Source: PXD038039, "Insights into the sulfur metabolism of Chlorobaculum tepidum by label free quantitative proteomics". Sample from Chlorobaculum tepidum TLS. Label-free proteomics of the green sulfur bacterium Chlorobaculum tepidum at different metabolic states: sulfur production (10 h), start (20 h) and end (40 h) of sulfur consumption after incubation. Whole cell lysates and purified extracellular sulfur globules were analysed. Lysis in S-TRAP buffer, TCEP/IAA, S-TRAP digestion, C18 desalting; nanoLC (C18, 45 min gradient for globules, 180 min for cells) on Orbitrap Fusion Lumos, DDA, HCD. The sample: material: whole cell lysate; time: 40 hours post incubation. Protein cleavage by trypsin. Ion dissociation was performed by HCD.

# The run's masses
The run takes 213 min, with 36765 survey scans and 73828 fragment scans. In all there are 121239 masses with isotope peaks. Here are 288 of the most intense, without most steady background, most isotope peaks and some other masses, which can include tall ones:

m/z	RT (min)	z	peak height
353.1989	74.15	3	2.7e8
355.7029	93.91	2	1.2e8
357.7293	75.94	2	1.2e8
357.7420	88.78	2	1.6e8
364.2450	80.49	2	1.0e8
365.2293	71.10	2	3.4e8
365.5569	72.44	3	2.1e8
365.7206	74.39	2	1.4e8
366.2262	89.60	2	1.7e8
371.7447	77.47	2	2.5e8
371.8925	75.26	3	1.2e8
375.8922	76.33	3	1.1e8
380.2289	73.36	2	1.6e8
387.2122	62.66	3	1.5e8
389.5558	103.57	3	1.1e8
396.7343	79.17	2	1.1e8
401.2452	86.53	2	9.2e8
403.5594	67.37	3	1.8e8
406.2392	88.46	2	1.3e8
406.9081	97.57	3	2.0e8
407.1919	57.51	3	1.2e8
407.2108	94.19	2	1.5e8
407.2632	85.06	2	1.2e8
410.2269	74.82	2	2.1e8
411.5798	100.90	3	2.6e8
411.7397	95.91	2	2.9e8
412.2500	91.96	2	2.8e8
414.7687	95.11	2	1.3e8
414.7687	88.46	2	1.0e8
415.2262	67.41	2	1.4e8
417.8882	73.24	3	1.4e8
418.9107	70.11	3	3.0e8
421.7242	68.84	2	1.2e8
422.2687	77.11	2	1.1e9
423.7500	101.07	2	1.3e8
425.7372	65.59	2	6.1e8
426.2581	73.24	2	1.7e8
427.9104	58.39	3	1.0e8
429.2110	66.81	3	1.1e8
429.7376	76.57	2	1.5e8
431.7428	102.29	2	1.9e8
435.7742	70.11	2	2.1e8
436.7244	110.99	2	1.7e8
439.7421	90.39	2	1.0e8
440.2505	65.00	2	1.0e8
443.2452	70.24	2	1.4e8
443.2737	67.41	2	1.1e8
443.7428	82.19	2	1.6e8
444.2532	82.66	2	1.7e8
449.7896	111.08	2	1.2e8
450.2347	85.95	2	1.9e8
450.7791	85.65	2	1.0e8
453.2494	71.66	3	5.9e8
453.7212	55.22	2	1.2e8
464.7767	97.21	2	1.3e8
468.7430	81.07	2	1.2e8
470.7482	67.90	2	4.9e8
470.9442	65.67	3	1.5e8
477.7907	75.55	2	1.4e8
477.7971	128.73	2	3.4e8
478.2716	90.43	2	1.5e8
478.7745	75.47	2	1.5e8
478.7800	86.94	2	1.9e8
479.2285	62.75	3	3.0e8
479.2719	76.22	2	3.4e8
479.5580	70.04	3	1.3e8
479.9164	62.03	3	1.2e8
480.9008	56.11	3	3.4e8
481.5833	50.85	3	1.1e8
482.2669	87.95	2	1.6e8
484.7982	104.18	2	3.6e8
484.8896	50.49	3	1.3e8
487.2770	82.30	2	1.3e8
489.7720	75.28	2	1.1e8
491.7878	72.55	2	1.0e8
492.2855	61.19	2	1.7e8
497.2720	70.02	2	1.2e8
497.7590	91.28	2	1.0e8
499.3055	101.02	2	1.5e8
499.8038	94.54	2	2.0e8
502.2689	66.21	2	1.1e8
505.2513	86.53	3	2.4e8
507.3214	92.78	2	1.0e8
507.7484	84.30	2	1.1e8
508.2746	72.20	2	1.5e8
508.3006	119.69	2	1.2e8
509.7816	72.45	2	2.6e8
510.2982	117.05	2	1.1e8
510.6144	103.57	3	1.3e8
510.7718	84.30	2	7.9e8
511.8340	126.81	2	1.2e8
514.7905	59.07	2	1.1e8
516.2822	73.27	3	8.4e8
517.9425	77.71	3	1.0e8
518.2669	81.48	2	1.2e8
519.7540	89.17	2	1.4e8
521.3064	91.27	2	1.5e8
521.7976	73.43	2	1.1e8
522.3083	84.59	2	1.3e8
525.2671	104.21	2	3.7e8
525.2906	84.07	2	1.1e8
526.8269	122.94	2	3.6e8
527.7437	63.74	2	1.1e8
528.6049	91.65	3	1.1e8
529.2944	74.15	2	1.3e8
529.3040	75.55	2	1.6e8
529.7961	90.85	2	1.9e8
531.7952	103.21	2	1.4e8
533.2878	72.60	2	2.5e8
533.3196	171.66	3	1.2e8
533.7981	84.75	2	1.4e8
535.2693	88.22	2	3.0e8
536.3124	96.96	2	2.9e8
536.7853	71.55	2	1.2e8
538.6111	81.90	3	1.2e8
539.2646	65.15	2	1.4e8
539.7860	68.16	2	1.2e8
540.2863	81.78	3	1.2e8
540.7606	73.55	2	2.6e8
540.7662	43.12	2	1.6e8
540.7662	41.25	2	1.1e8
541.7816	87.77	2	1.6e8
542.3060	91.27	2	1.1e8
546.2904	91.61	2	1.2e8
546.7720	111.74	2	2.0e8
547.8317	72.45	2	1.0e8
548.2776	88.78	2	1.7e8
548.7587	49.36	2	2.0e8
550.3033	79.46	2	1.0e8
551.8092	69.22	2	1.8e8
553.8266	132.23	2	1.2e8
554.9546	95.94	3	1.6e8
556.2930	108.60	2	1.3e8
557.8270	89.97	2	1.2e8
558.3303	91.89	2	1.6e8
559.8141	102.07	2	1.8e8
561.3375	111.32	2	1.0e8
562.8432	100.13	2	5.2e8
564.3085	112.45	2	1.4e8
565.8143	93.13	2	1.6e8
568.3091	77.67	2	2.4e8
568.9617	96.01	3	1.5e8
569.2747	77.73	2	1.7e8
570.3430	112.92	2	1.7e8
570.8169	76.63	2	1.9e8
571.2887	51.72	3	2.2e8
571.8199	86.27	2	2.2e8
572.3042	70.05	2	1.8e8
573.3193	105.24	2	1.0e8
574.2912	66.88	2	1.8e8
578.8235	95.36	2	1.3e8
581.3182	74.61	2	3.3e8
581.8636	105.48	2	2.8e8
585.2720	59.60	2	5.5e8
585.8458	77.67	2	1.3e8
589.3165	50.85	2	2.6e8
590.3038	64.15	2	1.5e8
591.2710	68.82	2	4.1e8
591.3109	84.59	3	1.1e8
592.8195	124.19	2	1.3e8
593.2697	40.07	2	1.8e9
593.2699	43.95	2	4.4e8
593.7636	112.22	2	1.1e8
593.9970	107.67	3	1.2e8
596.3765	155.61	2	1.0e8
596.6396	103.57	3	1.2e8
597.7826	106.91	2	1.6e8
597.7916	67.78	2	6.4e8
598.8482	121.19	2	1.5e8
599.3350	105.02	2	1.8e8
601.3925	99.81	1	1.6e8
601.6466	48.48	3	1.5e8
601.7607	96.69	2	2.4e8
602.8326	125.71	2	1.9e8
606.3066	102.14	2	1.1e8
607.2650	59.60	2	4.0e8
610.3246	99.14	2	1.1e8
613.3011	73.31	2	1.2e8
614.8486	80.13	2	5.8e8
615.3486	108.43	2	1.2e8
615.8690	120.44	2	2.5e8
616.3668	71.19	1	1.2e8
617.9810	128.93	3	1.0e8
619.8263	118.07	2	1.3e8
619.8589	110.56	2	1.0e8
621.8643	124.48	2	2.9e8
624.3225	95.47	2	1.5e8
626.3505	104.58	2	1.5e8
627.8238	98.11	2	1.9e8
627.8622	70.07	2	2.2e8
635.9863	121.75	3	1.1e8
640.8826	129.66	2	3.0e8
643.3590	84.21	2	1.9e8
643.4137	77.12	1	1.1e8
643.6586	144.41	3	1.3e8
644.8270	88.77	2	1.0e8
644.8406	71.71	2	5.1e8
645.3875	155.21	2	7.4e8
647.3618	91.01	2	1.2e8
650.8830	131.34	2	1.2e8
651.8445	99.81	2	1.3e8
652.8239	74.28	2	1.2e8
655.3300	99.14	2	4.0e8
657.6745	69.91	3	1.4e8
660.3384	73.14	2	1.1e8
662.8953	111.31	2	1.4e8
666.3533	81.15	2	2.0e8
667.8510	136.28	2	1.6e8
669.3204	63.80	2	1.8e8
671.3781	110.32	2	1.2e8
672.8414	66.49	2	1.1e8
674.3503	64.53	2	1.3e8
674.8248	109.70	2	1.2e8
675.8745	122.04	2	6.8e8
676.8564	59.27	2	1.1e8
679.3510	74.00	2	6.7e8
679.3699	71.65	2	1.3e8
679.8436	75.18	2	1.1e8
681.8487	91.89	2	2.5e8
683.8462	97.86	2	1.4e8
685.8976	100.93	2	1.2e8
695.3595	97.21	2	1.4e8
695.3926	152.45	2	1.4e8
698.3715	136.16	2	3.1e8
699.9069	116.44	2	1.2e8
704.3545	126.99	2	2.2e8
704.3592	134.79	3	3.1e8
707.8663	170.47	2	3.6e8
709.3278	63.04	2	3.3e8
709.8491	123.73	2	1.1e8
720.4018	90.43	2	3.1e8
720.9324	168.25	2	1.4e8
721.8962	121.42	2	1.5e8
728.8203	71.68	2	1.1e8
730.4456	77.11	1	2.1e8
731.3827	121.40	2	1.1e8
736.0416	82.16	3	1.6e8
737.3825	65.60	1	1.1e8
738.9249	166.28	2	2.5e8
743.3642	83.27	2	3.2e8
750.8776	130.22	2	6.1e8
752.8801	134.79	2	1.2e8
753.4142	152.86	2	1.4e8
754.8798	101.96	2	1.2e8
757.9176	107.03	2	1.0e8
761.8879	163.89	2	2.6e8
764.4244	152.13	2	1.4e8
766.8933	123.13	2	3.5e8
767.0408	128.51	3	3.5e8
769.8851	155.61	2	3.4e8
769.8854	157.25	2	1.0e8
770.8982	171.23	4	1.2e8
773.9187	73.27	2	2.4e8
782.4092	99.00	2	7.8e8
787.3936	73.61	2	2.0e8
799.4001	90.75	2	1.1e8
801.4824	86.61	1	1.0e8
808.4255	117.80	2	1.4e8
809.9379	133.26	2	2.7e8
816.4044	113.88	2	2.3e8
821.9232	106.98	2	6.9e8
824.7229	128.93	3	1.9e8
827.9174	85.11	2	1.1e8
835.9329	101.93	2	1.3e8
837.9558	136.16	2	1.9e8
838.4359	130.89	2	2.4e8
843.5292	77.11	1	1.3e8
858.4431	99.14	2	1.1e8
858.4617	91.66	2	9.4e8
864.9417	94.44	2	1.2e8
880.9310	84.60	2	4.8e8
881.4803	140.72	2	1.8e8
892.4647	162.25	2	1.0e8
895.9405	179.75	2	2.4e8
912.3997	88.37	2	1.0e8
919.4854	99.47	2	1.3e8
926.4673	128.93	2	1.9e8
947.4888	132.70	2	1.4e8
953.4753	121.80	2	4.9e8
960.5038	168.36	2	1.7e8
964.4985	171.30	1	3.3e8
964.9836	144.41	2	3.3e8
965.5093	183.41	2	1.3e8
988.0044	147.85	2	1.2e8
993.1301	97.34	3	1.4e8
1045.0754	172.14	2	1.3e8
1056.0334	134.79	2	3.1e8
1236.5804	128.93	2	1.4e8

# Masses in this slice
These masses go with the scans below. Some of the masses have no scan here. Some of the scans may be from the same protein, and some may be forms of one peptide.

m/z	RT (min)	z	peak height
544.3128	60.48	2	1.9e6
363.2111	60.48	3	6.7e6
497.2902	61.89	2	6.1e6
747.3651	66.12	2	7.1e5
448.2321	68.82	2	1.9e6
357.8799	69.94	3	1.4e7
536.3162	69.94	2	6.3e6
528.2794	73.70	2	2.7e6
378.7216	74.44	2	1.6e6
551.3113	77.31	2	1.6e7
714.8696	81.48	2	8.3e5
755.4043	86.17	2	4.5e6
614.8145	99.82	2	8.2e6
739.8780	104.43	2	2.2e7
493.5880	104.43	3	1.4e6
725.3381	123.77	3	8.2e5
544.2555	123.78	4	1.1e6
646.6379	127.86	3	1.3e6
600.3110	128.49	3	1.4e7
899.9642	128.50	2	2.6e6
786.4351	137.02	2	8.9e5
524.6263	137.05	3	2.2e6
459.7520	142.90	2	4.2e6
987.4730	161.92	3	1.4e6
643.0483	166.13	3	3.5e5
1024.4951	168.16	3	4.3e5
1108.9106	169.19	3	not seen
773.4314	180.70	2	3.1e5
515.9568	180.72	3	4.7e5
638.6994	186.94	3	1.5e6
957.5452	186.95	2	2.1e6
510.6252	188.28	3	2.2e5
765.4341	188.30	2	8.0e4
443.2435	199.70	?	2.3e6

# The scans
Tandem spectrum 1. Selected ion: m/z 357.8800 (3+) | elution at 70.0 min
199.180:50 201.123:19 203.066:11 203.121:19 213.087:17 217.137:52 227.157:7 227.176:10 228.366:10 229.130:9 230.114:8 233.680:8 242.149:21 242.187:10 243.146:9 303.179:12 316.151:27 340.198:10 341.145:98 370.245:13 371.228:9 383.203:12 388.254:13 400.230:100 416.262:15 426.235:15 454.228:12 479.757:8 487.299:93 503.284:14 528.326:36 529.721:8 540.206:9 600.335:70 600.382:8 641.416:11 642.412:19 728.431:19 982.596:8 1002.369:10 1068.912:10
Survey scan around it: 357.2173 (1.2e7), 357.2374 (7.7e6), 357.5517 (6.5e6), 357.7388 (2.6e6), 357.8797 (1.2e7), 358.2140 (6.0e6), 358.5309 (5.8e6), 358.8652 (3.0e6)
Proposed sequence: VMLKPDQIK
Est. probability: 99%
Also possible: -
Peak annotations:
y3: 388.254
y4: 503.284
y5: 600.335
y6: 728.431
y2-H2O: 242.187
y3-H2O: 370.245
y3-NH3: 371.228
a2: 203.121
Another precursor seems to contribute: LSDLIKPAGR (3+, m/z 357.22): b2 201.123, y3 303.179, b3 316.151, y4 400.230, y5 528.326

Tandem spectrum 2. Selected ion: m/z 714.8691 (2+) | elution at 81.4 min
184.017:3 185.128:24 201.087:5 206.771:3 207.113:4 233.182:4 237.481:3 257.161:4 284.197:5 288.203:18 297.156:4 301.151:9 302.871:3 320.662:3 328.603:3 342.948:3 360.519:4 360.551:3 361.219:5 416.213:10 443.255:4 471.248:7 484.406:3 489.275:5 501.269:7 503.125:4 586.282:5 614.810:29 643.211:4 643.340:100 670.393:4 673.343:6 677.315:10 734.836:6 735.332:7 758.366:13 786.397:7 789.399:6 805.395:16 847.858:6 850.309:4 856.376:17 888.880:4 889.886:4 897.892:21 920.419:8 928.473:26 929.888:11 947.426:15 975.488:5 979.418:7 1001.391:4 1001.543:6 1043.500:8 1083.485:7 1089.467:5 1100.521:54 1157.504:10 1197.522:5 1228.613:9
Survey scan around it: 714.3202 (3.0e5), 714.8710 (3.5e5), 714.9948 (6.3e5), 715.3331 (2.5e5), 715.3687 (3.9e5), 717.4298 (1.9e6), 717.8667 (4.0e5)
Proposed sequence: SLKGDGIDPEEIR
Est. probability: 99%
Also possible: -
Peak annotations:
y2: 288.203
y5: 643.340
y6: 758.366
y8: 928.473
y9: 1043.500
y10: 1100.521
y11: 1228.613
y11 2+: 614.810
b5: 501.269
b8: 786.397
y10-NH3: 1083.485
int. KGD: 301.151

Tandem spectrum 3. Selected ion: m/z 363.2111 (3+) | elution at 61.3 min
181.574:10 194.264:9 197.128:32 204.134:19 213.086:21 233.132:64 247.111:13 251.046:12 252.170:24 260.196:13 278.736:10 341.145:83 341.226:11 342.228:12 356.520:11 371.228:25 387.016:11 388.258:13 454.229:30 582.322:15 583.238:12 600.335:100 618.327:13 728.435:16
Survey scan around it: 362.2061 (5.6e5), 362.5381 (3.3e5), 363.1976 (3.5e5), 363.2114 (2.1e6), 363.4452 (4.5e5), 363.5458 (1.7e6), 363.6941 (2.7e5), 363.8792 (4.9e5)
Against scan 1, the neutral mass is about 15.99 Da heavier. Shared peaks include scan 1's y3, y5 and y6.
Proposed sequence: VM(+15.99)LKPDQIK
Est. probability: 99%
Also possible: -
Peak annotations:
y2: 260.196
y3: 388.258
y5: 600.335
y6: 728.435
b2: 247.111
y3-NH3: 371.228
y5-H2O: 582.322
int. PDQ: 341.145
int. PDQI: 454.229

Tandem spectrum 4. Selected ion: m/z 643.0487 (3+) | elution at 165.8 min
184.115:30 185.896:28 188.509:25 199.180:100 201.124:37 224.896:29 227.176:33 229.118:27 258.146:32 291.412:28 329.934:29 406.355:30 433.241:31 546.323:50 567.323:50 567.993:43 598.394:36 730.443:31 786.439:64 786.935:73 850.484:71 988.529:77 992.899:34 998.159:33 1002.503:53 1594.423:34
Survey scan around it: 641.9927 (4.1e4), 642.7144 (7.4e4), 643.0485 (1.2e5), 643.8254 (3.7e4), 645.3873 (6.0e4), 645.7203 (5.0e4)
Proposed sequence: ILKGGVEKIEEALLGTQK as its M+1 isotope
Est. probability: 90%
Also possible: -
Peak annotations:
y4: 433.241
y5: 546.323
y7: 730.443
y9: 988.529
y15 2+: 786.439
y16 2+: 850.484
y16 3+: 567.323
b2: 227.176
y2-NH3: 258.146
a2: 199.180
int. VE-CO: 201.124
int. VE: 229.118
y15 2+ isotope: 786.935

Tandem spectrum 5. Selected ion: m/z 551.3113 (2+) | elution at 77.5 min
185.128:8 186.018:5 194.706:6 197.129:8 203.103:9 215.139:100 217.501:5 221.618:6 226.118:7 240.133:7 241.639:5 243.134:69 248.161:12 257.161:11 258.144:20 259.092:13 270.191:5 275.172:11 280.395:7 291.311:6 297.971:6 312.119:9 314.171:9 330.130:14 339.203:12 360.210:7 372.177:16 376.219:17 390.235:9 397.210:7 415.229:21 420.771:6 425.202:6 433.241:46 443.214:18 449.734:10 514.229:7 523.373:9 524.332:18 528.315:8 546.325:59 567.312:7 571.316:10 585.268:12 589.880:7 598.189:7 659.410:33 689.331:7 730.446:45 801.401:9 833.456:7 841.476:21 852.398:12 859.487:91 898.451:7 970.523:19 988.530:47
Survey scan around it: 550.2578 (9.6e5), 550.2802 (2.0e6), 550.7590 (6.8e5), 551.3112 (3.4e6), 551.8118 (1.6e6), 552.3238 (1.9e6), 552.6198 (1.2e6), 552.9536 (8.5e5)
Proposed sequence: IEEALLGTQK
Est. probability: 99%
Also possible: -
Peak annotations:
y2: 275.172
y3: 376.219
y4: 433.241
y5: 546.325
y6: 659.410
y7: 730.446
y8: 859.487
y9: 988.530
b2: 243.134
b3: 372.177
b4: 443.214
y2-H2O: 257.161
y2-NH3: 258.144
y4-H2O: 415.229
y5-H2O: 528.315
y8-H2O: 841.476
y9-H2O: 970.523
b4-H2O: 425.202
a2: 215.139
int. AL: 185.128
int. EE: 259.092
int. EEA-H2O: 312.119
int. EAL: 314.171
int. EEA: 330.130

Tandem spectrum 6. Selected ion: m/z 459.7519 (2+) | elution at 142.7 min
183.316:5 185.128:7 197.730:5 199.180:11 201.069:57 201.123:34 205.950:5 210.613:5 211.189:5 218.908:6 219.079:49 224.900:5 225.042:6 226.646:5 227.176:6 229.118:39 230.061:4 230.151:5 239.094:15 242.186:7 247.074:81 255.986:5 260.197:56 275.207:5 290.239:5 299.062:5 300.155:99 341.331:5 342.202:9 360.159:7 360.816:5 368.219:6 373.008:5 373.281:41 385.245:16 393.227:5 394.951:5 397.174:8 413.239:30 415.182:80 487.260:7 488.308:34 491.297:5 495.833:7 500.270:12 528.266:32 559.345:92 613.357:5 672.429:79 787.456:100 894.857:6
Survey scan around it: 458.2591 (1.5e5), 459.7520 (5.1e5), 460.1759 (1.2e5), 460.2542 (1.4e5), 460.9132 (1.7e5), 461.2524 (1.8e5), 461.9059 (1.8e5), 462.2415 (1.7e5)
Proposed sequence: MDIADLLK
Est. probability: 99%
Also possible: -
Peak annotations:
y2: 260.197
y3: 373.281
y4: 488.308
y5: 559.345
y6: 672.429
y7: 787.456
b2: 247.074
b3: 360.159
y2-H2O: 242.186
a2: 219.079
int. IA: 185.128
int. LL-CO: 199.180
int. DI-CO: 201.123
int. LL: 227.176
int. DI: 229.118
int. DIA: 300.155
int. DLL: 342.202
int. IADL: 413.239
int. DIAD: 415.182

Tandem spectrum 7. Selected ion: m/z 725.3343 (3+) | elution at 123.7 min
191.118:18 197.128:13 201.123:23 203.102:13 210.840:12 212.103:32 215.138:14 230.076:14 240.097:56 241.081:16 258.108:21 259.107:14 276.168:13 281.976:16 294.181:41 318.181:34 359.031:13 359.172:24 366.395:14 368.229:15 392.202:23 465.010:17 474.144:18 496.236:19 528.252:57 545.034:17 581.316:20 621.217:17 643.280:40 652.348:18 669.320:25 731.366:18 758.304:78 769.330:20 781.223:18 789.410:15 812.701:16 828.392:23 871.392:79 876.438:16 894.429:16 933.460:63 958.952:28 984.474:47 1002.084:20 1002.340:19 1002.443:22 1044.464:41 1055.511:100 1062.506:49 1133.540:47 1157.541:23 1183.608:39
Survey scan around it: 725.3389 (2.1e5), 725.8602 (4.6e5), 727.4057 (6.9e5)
Proposed sequence: EQFNDEDLKALLDDSHER
Est. probability: 90%
Also possible: -
Peak annotations:
y4: 528.252
y5: 643.280
y6: 758.304
y7: 871.392
y8: 984.474
y9: 1055.511
y10: 1183.608
y14 2+: 828.392
y16 2+: 958.952
b2: 258.108
b2-H2O: 240.097
b2-NH3: 241.081
int. NDED: 474.144

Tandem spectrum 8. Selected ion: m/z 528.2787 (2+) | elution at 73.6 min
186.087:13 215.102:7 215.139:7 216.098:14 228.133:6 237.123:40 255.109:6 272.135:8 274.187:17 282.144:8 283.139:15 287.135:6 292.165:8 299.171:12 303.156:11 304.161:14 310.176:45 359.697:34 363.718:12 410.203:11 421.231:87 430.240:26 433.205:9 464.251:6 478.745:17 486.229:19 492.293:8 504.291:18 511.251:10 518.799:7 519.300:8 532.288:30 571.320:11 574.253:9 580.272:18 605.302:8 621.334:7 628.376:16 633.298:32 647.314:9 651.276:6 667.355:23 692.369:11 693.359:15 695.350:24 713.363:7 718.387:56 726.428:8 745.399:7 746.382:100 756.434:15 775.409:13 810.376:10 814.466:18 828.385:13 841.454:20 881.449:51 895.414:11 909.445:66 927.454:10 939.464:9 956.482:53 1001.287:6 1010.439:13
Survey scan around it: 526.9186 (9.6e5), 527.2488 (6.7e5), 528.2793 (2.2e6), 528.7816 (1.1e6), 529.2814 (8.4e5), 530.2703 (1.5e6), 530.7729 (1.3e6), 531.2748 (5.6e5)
Proposed sequence: VDDRFLYK
Est. probability: 99%
Also possible: -
Peak annotations:
y2: 310.176
y5: 726.428
y5 2+: 363.718
y6: 841.454
y6 2+: 421.231
y7: 956.482
y7 2+: 478.745
b2: 215.102
b4: 486.229
b5: 633.298
b6: 746.382
b7: 909.445
y2-H2O: 292.165
a5: 605.302
a6: 718.387
a7: 881.449
int. DRFL: 532.288
Another precursor seems to contribute: QGIQVVPSAR (2+, m/z 527.80): b2 186.087, b3 299.171, y4 430.240, y6 628.376, y7 756.434

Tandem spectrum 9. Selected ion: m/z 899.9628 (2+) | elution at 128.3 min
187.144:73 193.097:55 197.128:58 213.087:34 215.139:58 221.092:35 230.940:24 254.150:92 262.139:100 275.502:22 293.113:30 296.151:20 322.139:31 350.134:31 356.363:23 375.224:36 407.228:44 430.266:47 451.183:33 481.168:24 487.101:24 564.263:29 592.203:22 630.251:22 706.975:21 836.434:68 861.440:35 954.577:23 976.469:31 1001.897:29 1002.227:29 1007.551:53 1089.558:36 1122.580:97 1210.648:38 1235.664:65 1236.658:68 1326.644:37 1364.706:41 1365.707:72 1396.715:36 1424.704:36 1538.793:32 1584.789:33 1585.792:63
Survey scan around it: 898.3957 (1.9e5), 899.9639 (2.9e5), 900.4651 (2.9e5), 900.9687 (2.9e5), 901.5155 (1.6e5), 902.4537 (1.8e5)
Proposed sequence: LTGYEIDVYRDVIDK
Est. probability: 99%
Also possible: -
Peak annotations:
y2: 262.139
y3: 375.224
y8: 1007.551
y9: 1122.580
y10: 1235.664
y11: 1364.706
y13: 1584.789
b2: 215.139
b5: 564.263
b12: 1424.704
b2-H2O: 197.128
b3-H2O: 254.150
a2: 187.144
a12: 1396.715
int. GY-CO: 193.097
int. GY: 221.092
int. YE: 293.113
int. TGY: 322.139
int. GYE: 350.134
int. TGYE: 451.183
y10 isotope: 1236.658

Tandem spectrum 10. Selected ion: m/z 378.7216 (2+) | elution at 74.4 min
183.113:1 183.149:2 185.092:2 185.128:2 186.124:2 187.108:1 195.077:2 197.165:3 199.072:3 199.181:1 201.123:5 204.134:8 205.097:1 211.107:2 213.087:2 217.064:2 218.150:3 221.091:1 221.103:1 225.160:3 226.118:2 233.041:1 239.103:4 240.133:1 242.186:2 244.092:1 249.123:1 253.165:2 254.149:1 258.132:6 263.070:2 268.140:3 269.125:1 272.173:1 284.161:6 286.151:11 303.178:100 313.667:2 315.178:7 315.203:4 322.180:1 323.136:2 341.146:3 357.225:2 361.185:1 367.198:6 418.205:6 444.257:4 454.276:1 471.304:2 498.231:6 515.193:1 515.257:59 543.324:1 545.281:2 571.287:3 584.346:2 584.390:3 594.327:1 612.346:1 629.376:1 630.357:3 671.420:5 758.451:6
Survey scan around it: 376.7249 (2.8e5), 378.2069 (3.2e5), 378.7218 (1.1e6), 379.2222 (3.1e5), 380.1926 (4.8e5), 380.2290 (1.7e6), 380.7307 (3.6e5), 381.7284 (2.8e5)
Proposed sequence: no peptide assigned

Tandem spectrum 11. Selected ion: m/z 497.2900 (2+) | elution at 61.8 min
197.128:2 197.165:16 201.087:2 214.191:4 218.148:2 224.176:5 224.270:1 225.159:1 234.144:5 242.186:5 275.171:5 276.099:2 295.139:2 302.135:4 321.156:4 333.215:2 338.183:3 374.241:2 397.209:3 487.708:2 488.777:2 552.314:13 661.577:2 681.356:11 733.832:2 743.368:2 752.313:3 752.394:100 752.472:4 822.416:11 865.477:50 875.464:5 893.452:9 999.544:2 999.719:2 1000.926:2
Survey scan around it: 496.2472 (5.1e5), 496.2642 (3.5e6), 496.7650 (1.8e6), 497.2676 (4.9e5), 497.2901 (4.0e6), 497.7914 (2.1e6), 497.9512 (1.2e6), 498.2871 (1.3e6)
Proposed sequence: KIAETIYR
Est. probability: 99%
Also possible: -
Peak annotations:
y2: 338.183
y4: 552.314
y5: 681.356
y6: 752.394
y7: 865.477
b2: 242.186
y2-NH3: 321.156
b2-H2O: 224.176
b2-NH3: 225.159
a2: 214.191
p-NH3 2+: 488.777
int. AE: 201.087
int. AET: 302.135

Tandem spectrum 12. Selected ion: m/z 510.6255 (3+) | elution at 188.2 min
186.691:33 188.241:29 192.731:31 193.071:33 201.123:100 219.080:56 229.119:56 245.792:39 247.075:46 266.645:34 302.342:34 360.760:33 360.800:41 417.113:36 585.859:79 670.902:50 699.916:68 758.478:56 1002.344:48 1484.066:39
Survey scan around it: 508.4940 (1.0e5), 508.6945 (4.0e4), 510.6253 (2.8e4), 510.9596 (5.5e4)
Proposed sequence: MDIADLLKEIIQK
Est. probability: 90%
Also possible: -
Peak annotations:
y6: 758.478
y10 2+: 585.859
y12 2+: 699.916
b2: 247.075
a2: 219.080

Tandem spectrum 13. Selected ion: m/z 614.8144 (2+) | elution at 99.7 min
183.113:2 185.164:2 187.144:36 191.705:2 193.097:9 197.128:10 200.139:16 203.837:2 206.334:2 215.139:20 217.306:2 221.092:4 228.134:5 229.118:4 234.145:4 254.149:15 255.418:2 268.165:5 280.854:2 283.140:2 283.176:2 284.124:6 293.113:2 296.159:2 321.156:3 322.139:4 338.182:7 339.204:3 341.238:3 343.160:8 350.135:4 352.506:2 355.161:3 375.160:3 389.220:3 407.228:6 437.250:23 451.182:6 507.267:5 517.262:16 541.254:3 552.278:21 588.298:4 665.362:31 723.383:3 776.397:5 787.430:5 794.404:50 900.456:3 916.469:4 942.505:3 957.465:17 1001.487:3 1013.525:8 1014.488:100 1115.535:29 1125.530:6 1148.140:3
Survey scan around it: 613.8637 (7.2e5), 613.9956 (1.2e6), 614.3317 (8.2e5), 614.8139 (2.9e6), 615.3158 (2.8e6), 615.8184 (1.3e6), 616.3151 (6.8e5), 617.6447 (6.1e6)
Compared with scan 9, the neutral mass is about 570.30 Da lighter. Recurring here: scan 9's b2. Shifted by that mass: that scan's y8 to 437.250 (y3 here), y9 to 552.278 (y4 here), y10 to 665.362 (y5 here), y11 to 794.404 (y6 here), y13 to 1014.488 (y8 here).
Proposed sequence: LTGYEIDVYR
Est. probability: 99%
Also possible: -
Peak annotations:
y2: 338.182
y3: 437.250
y4: 552.278
y5: 665.362
y6: 794.404
y7: 957.465
y8: 1014.488
y9: 1115.535
b2: 215.139
y2-NH3: 321.156
y6-H2O: 776.397
b2-H2O: 197.128
b3-H2O: 254.149
a2: 187.144
int. GY-CO: 193.097
int. GY: 221.092
int. ID: 229.118
int. YE: 293.113
int. TGY: 322.139
int. GYE: 350.135
int. TGYE: 451.182

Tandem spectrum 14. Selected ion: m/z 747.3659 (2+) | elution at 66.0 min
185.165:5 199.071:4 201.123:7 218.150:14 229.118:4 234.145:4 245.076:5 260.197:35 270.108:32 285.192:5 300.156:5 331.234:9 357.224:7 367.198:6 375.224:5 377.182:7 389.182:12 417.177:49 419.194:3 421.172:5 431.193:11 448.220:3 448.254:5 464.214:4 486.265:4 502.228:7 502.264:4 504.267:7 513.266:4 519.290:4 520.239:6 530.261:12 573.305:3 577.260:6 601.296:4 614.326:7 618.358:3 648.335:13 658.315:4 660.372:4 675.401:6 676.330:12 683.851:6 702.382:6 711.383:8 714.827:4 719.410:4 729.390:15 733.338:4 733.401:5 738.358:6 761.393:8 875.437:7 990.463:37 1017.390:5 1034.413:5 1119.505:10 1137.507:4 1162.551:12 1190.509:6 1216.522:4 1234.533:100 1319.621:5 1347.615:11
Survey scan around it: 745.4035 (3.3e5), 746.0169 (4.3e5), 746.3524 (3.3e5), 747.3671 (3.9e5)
Proposed sequence: TVREQFNDEDLK
Est. probability: 99%
Also possible: -
Peak annotations:
y2: 260.197
y3: 375.224
y4: 504.267
y6: 733.338
y9: 1137.507
b2: 201.123
b3: 357.224
b4: 486.265
b5: 614.326
b6: 761.393
b7: 875.437
b8: 990.463
b9: 1119.505
b10: 1234.533
b11: 1347.615
b10-H2O: 1216.522
a6: 733.401
a11: 1319.621
p-H2O 2+: 738.358
int. DL: 229.118
int. DE: 245.076

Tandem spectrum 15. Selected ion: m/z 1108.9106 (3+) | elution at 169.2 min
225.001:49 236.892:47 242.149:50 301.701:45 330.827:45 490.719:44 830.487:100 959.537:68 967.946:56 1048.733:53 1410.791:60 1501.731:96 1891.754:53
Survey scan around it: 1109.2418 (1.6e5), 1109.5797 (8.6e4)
Proposed sequence: IQSIVKELNNENIDVIYYTDEPQVFIAR as its M+1 isotope
Est. probability: 55%
Also possible: something unlisted (45%)
Peak annotations:
y7: 830.487
y8: 959.537
y12: 1501.731
b2: 242.149

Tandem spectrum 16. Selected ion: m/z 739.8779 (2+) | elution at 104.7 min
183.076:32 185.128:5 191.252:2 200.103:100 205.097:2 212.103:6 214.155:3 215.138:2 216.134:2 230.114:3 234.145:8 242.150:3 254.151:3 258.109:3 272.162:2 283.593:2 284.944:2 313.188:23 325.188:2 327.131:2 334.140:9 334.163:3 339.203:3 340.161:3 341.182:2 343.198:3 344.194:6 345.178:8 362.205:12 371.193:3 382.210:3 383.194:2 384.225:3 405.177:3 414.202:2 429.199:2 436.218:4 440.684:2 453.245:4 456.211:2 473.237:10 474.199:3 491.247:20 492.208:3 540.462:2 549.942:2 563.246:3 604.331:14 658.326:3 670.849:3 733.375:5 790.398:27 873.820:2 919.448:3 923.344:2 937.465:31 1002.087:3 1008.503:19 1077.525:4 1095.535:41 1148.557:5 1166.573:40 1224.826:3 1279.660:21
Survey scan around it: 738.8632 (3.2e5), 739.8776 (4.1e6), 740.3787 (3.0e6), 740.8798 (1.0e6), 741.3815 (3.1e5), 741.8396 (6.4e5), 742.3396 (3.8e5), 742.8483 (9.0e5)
Proposed sequence: AQIASAFGEIEQSK
Est. probability: 99%
Also possible: -
Peak annotations:
y2: 234.145
y3: 362.205
y4: 491.247
y5: 604.331
y6: 733.375
y7: 790.398
y8: 937.465
y9: 1008.503
y10: 1095.535
y11: 1166.573
y12: 1279.660
b2: 200.103
b3: 313.188
b4: 384.225
y2-H2O: 216.134
y3-H2O: 344.194
y3-NH3: 345.178
y4-H2O: 473.237
y8-H2O: 919.448
y10-H2O: 1077.525
y11-H2O: 1148.557
b2-NH3: 183.076
b5-H2O: 453.245
int. IA: 185.128
int. FG: 205.097
int. ASA-H2O: 212.103
int. QI-CO: 214.155
int. ASA: 230.114
int. QI: 242.150
int. IAS-H2O: 254.151
int. EQ: 258.109
int. IAS: 272.162
int. FGE: 334.140
int. IASA: 343.198
int. IEQ: 371.193
int. AFGE: 405.177
int. GEIE: 429.199

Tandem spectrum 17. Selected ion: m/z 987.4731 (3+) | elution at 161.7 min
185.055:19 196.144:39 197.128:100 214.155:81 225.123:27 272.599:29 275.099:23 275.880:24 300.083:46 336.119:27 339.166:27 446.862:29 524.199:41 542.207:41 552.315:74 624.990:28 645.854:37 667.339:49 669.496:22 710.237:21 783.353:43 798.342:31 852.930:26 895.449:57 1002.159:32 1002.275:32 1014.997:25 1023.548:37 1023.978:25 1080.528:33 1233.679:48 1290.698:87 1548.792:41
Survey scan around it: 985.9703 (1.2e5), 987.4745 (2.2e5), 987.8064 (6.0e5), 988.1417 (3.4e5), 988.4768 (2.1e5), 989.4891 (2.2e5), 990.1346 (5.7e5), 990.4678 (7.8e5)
Proposed sequence: QIDDSLELGDYYEEGPIKLDDYLTR
Est. probability: 90%
Also possible: -
Peak annotations:
y4: 552.315
y5: 667.339
y7: 895.449
y8: 1023.548
y10: 1233.679
y11: 1290.698
y11 2+: 645.854
y13: 1548.792
y17 2+: 1023.978
y18 2+: 1080.528
y17-H2O 2+: 1014.997
b2-NH3: 225.123
b3-H2O: 339.166
b5-NH3: 542.207
b7-H2O: 783.353
a2: 214.155
int. GDY: 336.119

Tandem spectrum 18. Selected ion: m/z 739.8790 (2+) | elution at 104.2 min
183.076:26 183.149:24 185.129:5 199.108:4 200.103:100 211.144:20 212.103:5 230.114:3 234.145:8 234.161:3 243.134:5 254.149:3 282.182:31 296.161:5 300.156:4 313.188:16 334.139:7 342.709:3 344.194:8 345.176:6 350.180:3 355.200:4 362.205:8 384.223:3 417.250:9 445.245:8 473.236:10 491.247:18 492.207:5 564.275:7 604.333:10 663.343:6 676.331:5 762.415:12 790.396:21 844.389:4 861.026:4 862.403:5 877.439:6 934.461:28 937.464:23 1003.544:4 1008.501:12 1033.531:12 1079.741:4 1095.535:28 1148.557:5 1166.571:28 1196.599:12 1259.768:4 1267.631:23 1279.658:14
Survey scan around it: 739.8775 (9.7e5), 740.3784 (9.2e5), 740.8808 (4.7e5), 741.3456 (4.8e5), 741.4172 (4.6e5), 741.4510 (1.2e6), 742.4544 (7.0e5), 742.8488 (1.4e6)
The same precursor as scan 16. The peaks in common include that scan's y4, y5, y7, y8, y9, y10, y11 and y12.
Proposed sequence: AQIASAFGEIEQSK
Est. probability: 99%
Also possible: -
Peak annotations:
y2: 234.145
y3: 362.205
y4: 491.247
y5: 604.333
y7: 790.396
y8: 937.464
y9: 1008.501
y10: 1095.535
y11: 1166.571
y12: 1279.658
b2: 200.103
b3: 313.188
b4: 384.223
y3-H2O: 344.194
y3-NH3: 345.176
y4-H2O: 473.236
y11-H2O: 1148.557
b2-NH3: 183.076
b3-NH3: 296.161
int. IA: 185.129
int. ASA-H2O: 212.103
int. ASA: 230.114
int. EI: 243.134
int. GEI: 300.156
int. FGE: 334.139

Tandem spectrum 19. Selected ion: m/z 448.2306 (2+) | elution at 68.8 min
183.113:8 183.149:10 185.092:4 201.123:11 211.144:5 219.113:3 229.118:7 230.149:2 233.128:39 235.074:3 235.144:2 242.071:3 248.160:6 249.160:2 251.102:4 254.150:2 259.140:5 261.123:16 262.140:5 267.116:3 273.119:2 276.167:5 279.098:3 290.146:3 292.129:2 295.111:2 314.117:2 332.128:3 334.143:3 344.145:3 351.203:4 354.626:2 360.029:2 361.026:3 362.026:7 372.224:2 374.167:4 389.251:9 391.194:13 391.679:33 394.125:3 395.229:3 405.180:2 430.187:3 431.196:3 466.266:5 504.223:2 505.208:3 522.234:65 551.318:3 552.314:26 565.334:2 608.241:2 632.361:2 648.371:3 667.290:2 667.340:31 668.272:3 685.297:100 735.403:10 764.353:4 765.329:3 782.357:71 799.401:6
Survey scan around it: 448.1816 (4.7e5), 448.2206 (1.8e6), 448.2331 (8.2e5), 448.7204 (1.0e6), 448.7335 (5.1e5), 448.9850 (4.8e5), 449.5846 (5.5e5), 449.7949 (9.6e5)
Proposed sequence: LDDYLTR
Est. probability: 99%
Also possible: -
Peak annotations:
y2: 276.167
y3: 389.251
y4: 552.314
y5: 667.340
b2: 229.118
b3: 344.145
y2-NH3: 259.140
y3-NH3: 372.224
y6-H2O: 764.353
a2: 201.123
int. DDY: 394.125

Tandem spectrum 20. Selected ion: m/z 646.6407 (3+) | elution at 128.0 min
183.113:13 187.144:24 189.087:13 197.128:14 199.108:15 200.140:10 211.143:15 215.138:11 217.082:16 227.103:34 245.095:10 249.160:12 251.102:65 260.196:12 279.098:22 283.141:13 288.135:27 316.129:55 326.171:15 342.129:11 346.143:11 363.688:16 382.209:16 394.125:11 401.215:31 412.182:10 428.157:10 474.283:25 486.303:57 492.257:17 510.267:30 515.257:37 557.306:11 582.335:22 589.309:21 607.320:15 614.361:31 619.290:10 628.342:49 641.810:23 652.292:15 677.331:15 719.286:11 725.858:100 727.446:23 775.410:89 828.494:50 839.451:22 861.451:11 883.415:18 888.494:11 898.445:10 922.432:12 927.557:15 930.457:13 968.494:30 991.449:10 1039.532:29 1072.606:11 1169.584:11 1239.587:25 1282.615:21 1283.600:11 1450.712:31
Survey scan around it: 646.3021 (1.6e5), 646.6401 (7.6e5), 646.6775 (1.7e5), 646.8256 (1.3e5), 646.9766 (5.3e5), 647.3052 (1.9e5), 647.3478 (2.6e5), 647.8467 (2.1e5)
Proposed sequence: DYDPEVESNIFINPER as its M+1 isotope
Est. probability: 90%
Also possible: -
Peak annotations:
y3: 401.215
y4: 515.257
y5: 628.342
y6: 775.410
y7: 888.494
b2: 279.098
b3: 394.125
b6: 719.286
a2: 251.102
int. PEV: 326.171
int. DPE: 342.129

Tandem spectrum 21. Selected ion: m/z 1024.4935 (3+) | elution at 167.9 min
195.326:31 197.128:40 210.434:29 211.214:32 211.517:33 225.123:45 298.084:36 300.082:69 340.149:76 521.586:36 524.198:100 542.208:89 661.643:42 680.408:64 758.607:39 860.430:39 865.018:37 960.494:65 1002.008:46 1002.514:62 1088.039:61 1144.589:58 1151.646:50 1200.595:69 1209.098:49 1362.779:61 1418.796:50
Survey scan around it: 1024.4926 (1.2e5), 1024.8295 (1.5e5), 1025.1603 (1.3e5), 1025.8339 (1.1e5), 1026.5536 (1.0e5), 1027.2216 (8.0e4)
Proposed sequence: (-17.03)-QIDDSLELGDYYEEGPIKLDDYLTRK
Est. probability: 90%
Also possible: -
Peak annotations:
y5: 680.408
y9: 1151.646
y12: 1418.796
y16 2+: 1002.008
y18 2+: 1088.039
y20 2+: 1209.098
b2: 225.123
b3: 340.149
b5: 542.208
b5-H2O: 524.198
a2: 197.128
y16 2+ isotope: 1002.514

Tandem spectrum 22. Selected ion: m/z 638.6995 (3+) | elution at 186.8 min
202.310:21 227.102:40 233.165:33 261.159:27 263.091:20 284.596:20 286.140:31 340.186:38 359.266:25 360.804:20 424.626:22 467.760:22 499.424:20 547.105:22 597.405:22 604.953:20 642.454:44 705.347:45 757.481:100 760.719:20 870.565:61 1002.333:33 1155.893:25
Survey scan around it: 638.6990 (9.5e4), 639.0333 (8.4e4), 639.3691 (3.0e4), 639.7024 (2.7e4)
Proposed sequence: LFESEVPEILDGLIVIK
Est. probability: 90%
Also possible: -
Peak annotations:
y3: 359.266
y6: 642.454
y7: 757.481
y8: 870.565
b2: 261.159
b6: 705.347
a2: 233.165
int. PE: 227.102
int. LDG: 286.140
int. PEI: 340.186

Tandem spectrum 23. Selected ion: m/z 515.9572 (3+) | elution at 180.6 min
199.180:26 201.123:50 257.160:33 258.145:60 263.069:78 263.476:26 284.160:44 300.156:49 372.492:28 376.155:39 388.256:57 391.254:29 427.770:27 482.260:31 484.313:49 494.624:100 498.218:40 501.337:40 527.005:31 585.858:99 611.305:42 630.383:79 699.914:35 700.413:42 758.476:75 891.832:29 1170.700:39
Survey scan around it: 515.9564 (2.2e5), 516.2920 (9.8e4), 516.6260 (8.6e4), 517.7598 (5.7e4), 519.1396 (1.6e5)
Relative to scan 12, this peptide measures about 16.00 Da heavier. Recurring here: that scan's y6, y10 2+ and y12 2+. Moved by the same mass: that scan's b2 to 263.069.
Proposed sequence: M(+15.99)DIADLLKEIIQK
Est. probability: 99%
Also possible: -
Peak annotations:
y3: 388.256
y4: 501.337
y5: 630.383
y6: 758.476
y10: 1170.700
y10 2+: 585.858
y12 2+: 699.914
b2: 263.069
b3: 376.155
y2-H2O: 257.160
y2-NH3: 258.145
y4-NH3: 484.313
y7-NH3 2+: 427.770
b5-CH4SO: 498.218
b6-CH4SO: 611.305
p-CH4SO 3+: 494.624
int. DIA: 300.156
y12 2+ isotope: 700.413

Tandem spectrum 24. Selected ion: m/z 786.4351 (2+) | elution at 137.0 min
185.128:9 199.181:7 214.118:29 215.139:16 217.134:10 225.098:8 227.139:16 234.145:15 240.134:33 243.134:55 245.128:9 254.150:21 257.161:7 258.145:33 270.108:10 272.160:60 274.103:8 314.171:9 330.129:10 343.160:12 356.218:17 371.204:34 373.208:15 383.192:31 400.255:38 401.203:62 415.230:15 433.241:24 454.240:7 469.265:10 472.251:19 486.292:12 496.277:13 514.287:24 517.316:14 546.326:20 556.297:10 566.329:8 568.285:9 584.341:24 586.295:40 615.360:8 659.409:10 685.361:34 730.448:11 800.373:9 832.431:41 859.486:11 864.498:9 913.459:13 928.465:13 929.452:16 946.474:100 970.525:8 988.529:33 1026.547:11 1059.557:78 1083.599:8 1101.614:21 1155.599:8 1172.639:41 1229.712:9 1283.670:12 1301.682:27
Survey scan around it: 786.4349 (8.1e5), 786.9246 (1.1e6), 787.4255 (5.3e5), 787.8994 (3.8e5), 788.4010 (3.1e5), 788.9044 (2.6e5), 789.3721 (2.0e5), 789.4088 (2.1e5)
Compared with scan 5, the neutral mass is about 470.25 Da heavier. Recurring here: scan 5's y4, y5, y6, y7, y8 and y9. Moved by the same mass: that scan's b4 to 913.459 (b9 here).
Proposed sequence: GGVEKIEEALLGTQK
Est. probability: 99%
Also possible: -
Peak annotations:
y4: 433.241
y5: 546.326
y6: 659.409
y7: 730.448
y8: 859.486
y9: 988.529
y10: 1101.614
y11: 1229.712
y11 2+: 615.360
b3: 214.118
b4: 343.160
b6: 584.341
b9: 913.459
b10: 1026.547
y2-H2O: 257.161
y2-NH3: 258.145
y4-H2O: 415.230
y9-H2O: 970.525
y10-H2O: 1083.599
b6-H2O: 566.329
int. EAL: 314.171
int. EEA: 330.129
Another precursor seems to contribute: SAIELINFVNTHSK (2+, m/z 786.92): y2 234.145, b3 272.160, y3 371.204, b4 401.203, y4 472.251, b5 514.287, y5 586.295, y6 685.361, y7 832.431, y8 946.474, y9 1059.557, y10 1172.639, y11 1301.682

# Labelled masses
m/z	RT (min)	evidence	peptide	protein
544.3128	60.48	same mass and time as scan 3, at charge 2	VM(+15.99)LKPDQIK	nusA
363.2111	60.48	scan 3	VM(+15.99)LKPDQIK	nusA
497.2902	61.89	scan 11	KIAETIYR	nusA
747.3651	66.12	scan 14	TVREQFNDEDLK	nusA
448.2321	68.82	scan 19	LDDYLTR	nusA
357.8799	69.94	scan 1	VMLKPDQIK	nusA
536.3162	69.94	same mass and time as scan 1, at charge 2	VMLKPDQIK	nusA
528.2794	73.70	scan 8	VDDRFLYK	nusA
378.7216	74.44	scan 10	not assigned	-
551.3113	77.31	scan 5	IEEALLGTQK	nusA
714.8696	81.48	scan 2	SLKGDGIDPEEIR	nusA
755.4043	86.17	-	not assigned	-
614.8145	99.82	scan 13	LTGYEIDVYR	nusA
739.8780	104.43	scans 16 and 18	AQIASAFGEIEQSK	nusA
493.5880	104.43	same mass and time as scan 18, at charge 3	AQIASAFGEIEQSK	nusA
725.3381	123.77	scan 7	EQFNDEDLKALLDDSHER	nusA
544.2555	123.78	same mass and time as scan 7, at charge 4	EQFNDEDLKALLDDSHER	nusA
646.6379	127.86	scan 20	DYDPEVESNIFINPER as its M+1 isotope	nusA
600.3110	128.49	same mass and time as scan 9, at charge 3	LTGYEIDVYRDVIDK	nusA
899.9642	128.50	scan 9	LTGYEIDVYRDVIDK	nusA
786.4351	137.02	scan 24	GGVEKIEEALLGTQK	nusA
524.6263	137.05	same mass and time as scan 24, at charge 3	GGVEKIEEALLGTQK	nusA
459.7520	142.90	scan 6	MDIADLLK	nusA
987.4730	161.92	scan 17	QIDDSLELGDYYEEGPIKLDDYLTR	nusA
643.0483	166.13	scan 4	ILKGGVEKIEEALLGTQK as its M+1 isotope	nusA
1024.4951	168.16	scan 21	(-17.03)-QIDDSLELGDYYEEGPIKLDDYLTRK	nusA
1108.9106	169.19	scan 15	IQSIVKELNNENIDVIYYTDEPQVFIAR as its M+1 isotope (uncertain)	nusA, if the peptide is right
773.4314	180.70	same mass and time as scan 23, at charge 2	M(+15.99)DIADLLKEIIQK	nusA
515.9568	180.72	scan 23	M(+15.99)DIADLLKEIIQK	nusA
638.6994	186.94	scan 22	LFESEVPEILDGLIVIK	nusA
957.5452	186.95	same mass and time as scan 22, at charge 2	LFESEVPEILDGLIVIK	nusA
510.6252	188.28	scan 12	MDIADLLKEIIQK	nusA
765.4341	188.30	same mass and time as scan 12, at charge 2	MDIADLLKEIIQK	nusA
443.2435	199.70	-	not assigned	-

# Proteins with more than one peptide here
- Scans 1, 2, 3, 4, 5, 6, 7, 8, 9, 11, 12, 13, 14, 16, 17, 18, 19, 20, 21, 22, 23 and 24: 19 peptides of Transcription termination/antitermination protein NusA (nusA, Q8KFT2). These scans cover residues 15-28, 42-54, 59-74, 103-128, 244-268, 353-361, 377-391, 427-444 and 475-516 of its 521 residues. Scan 15 may belong here too.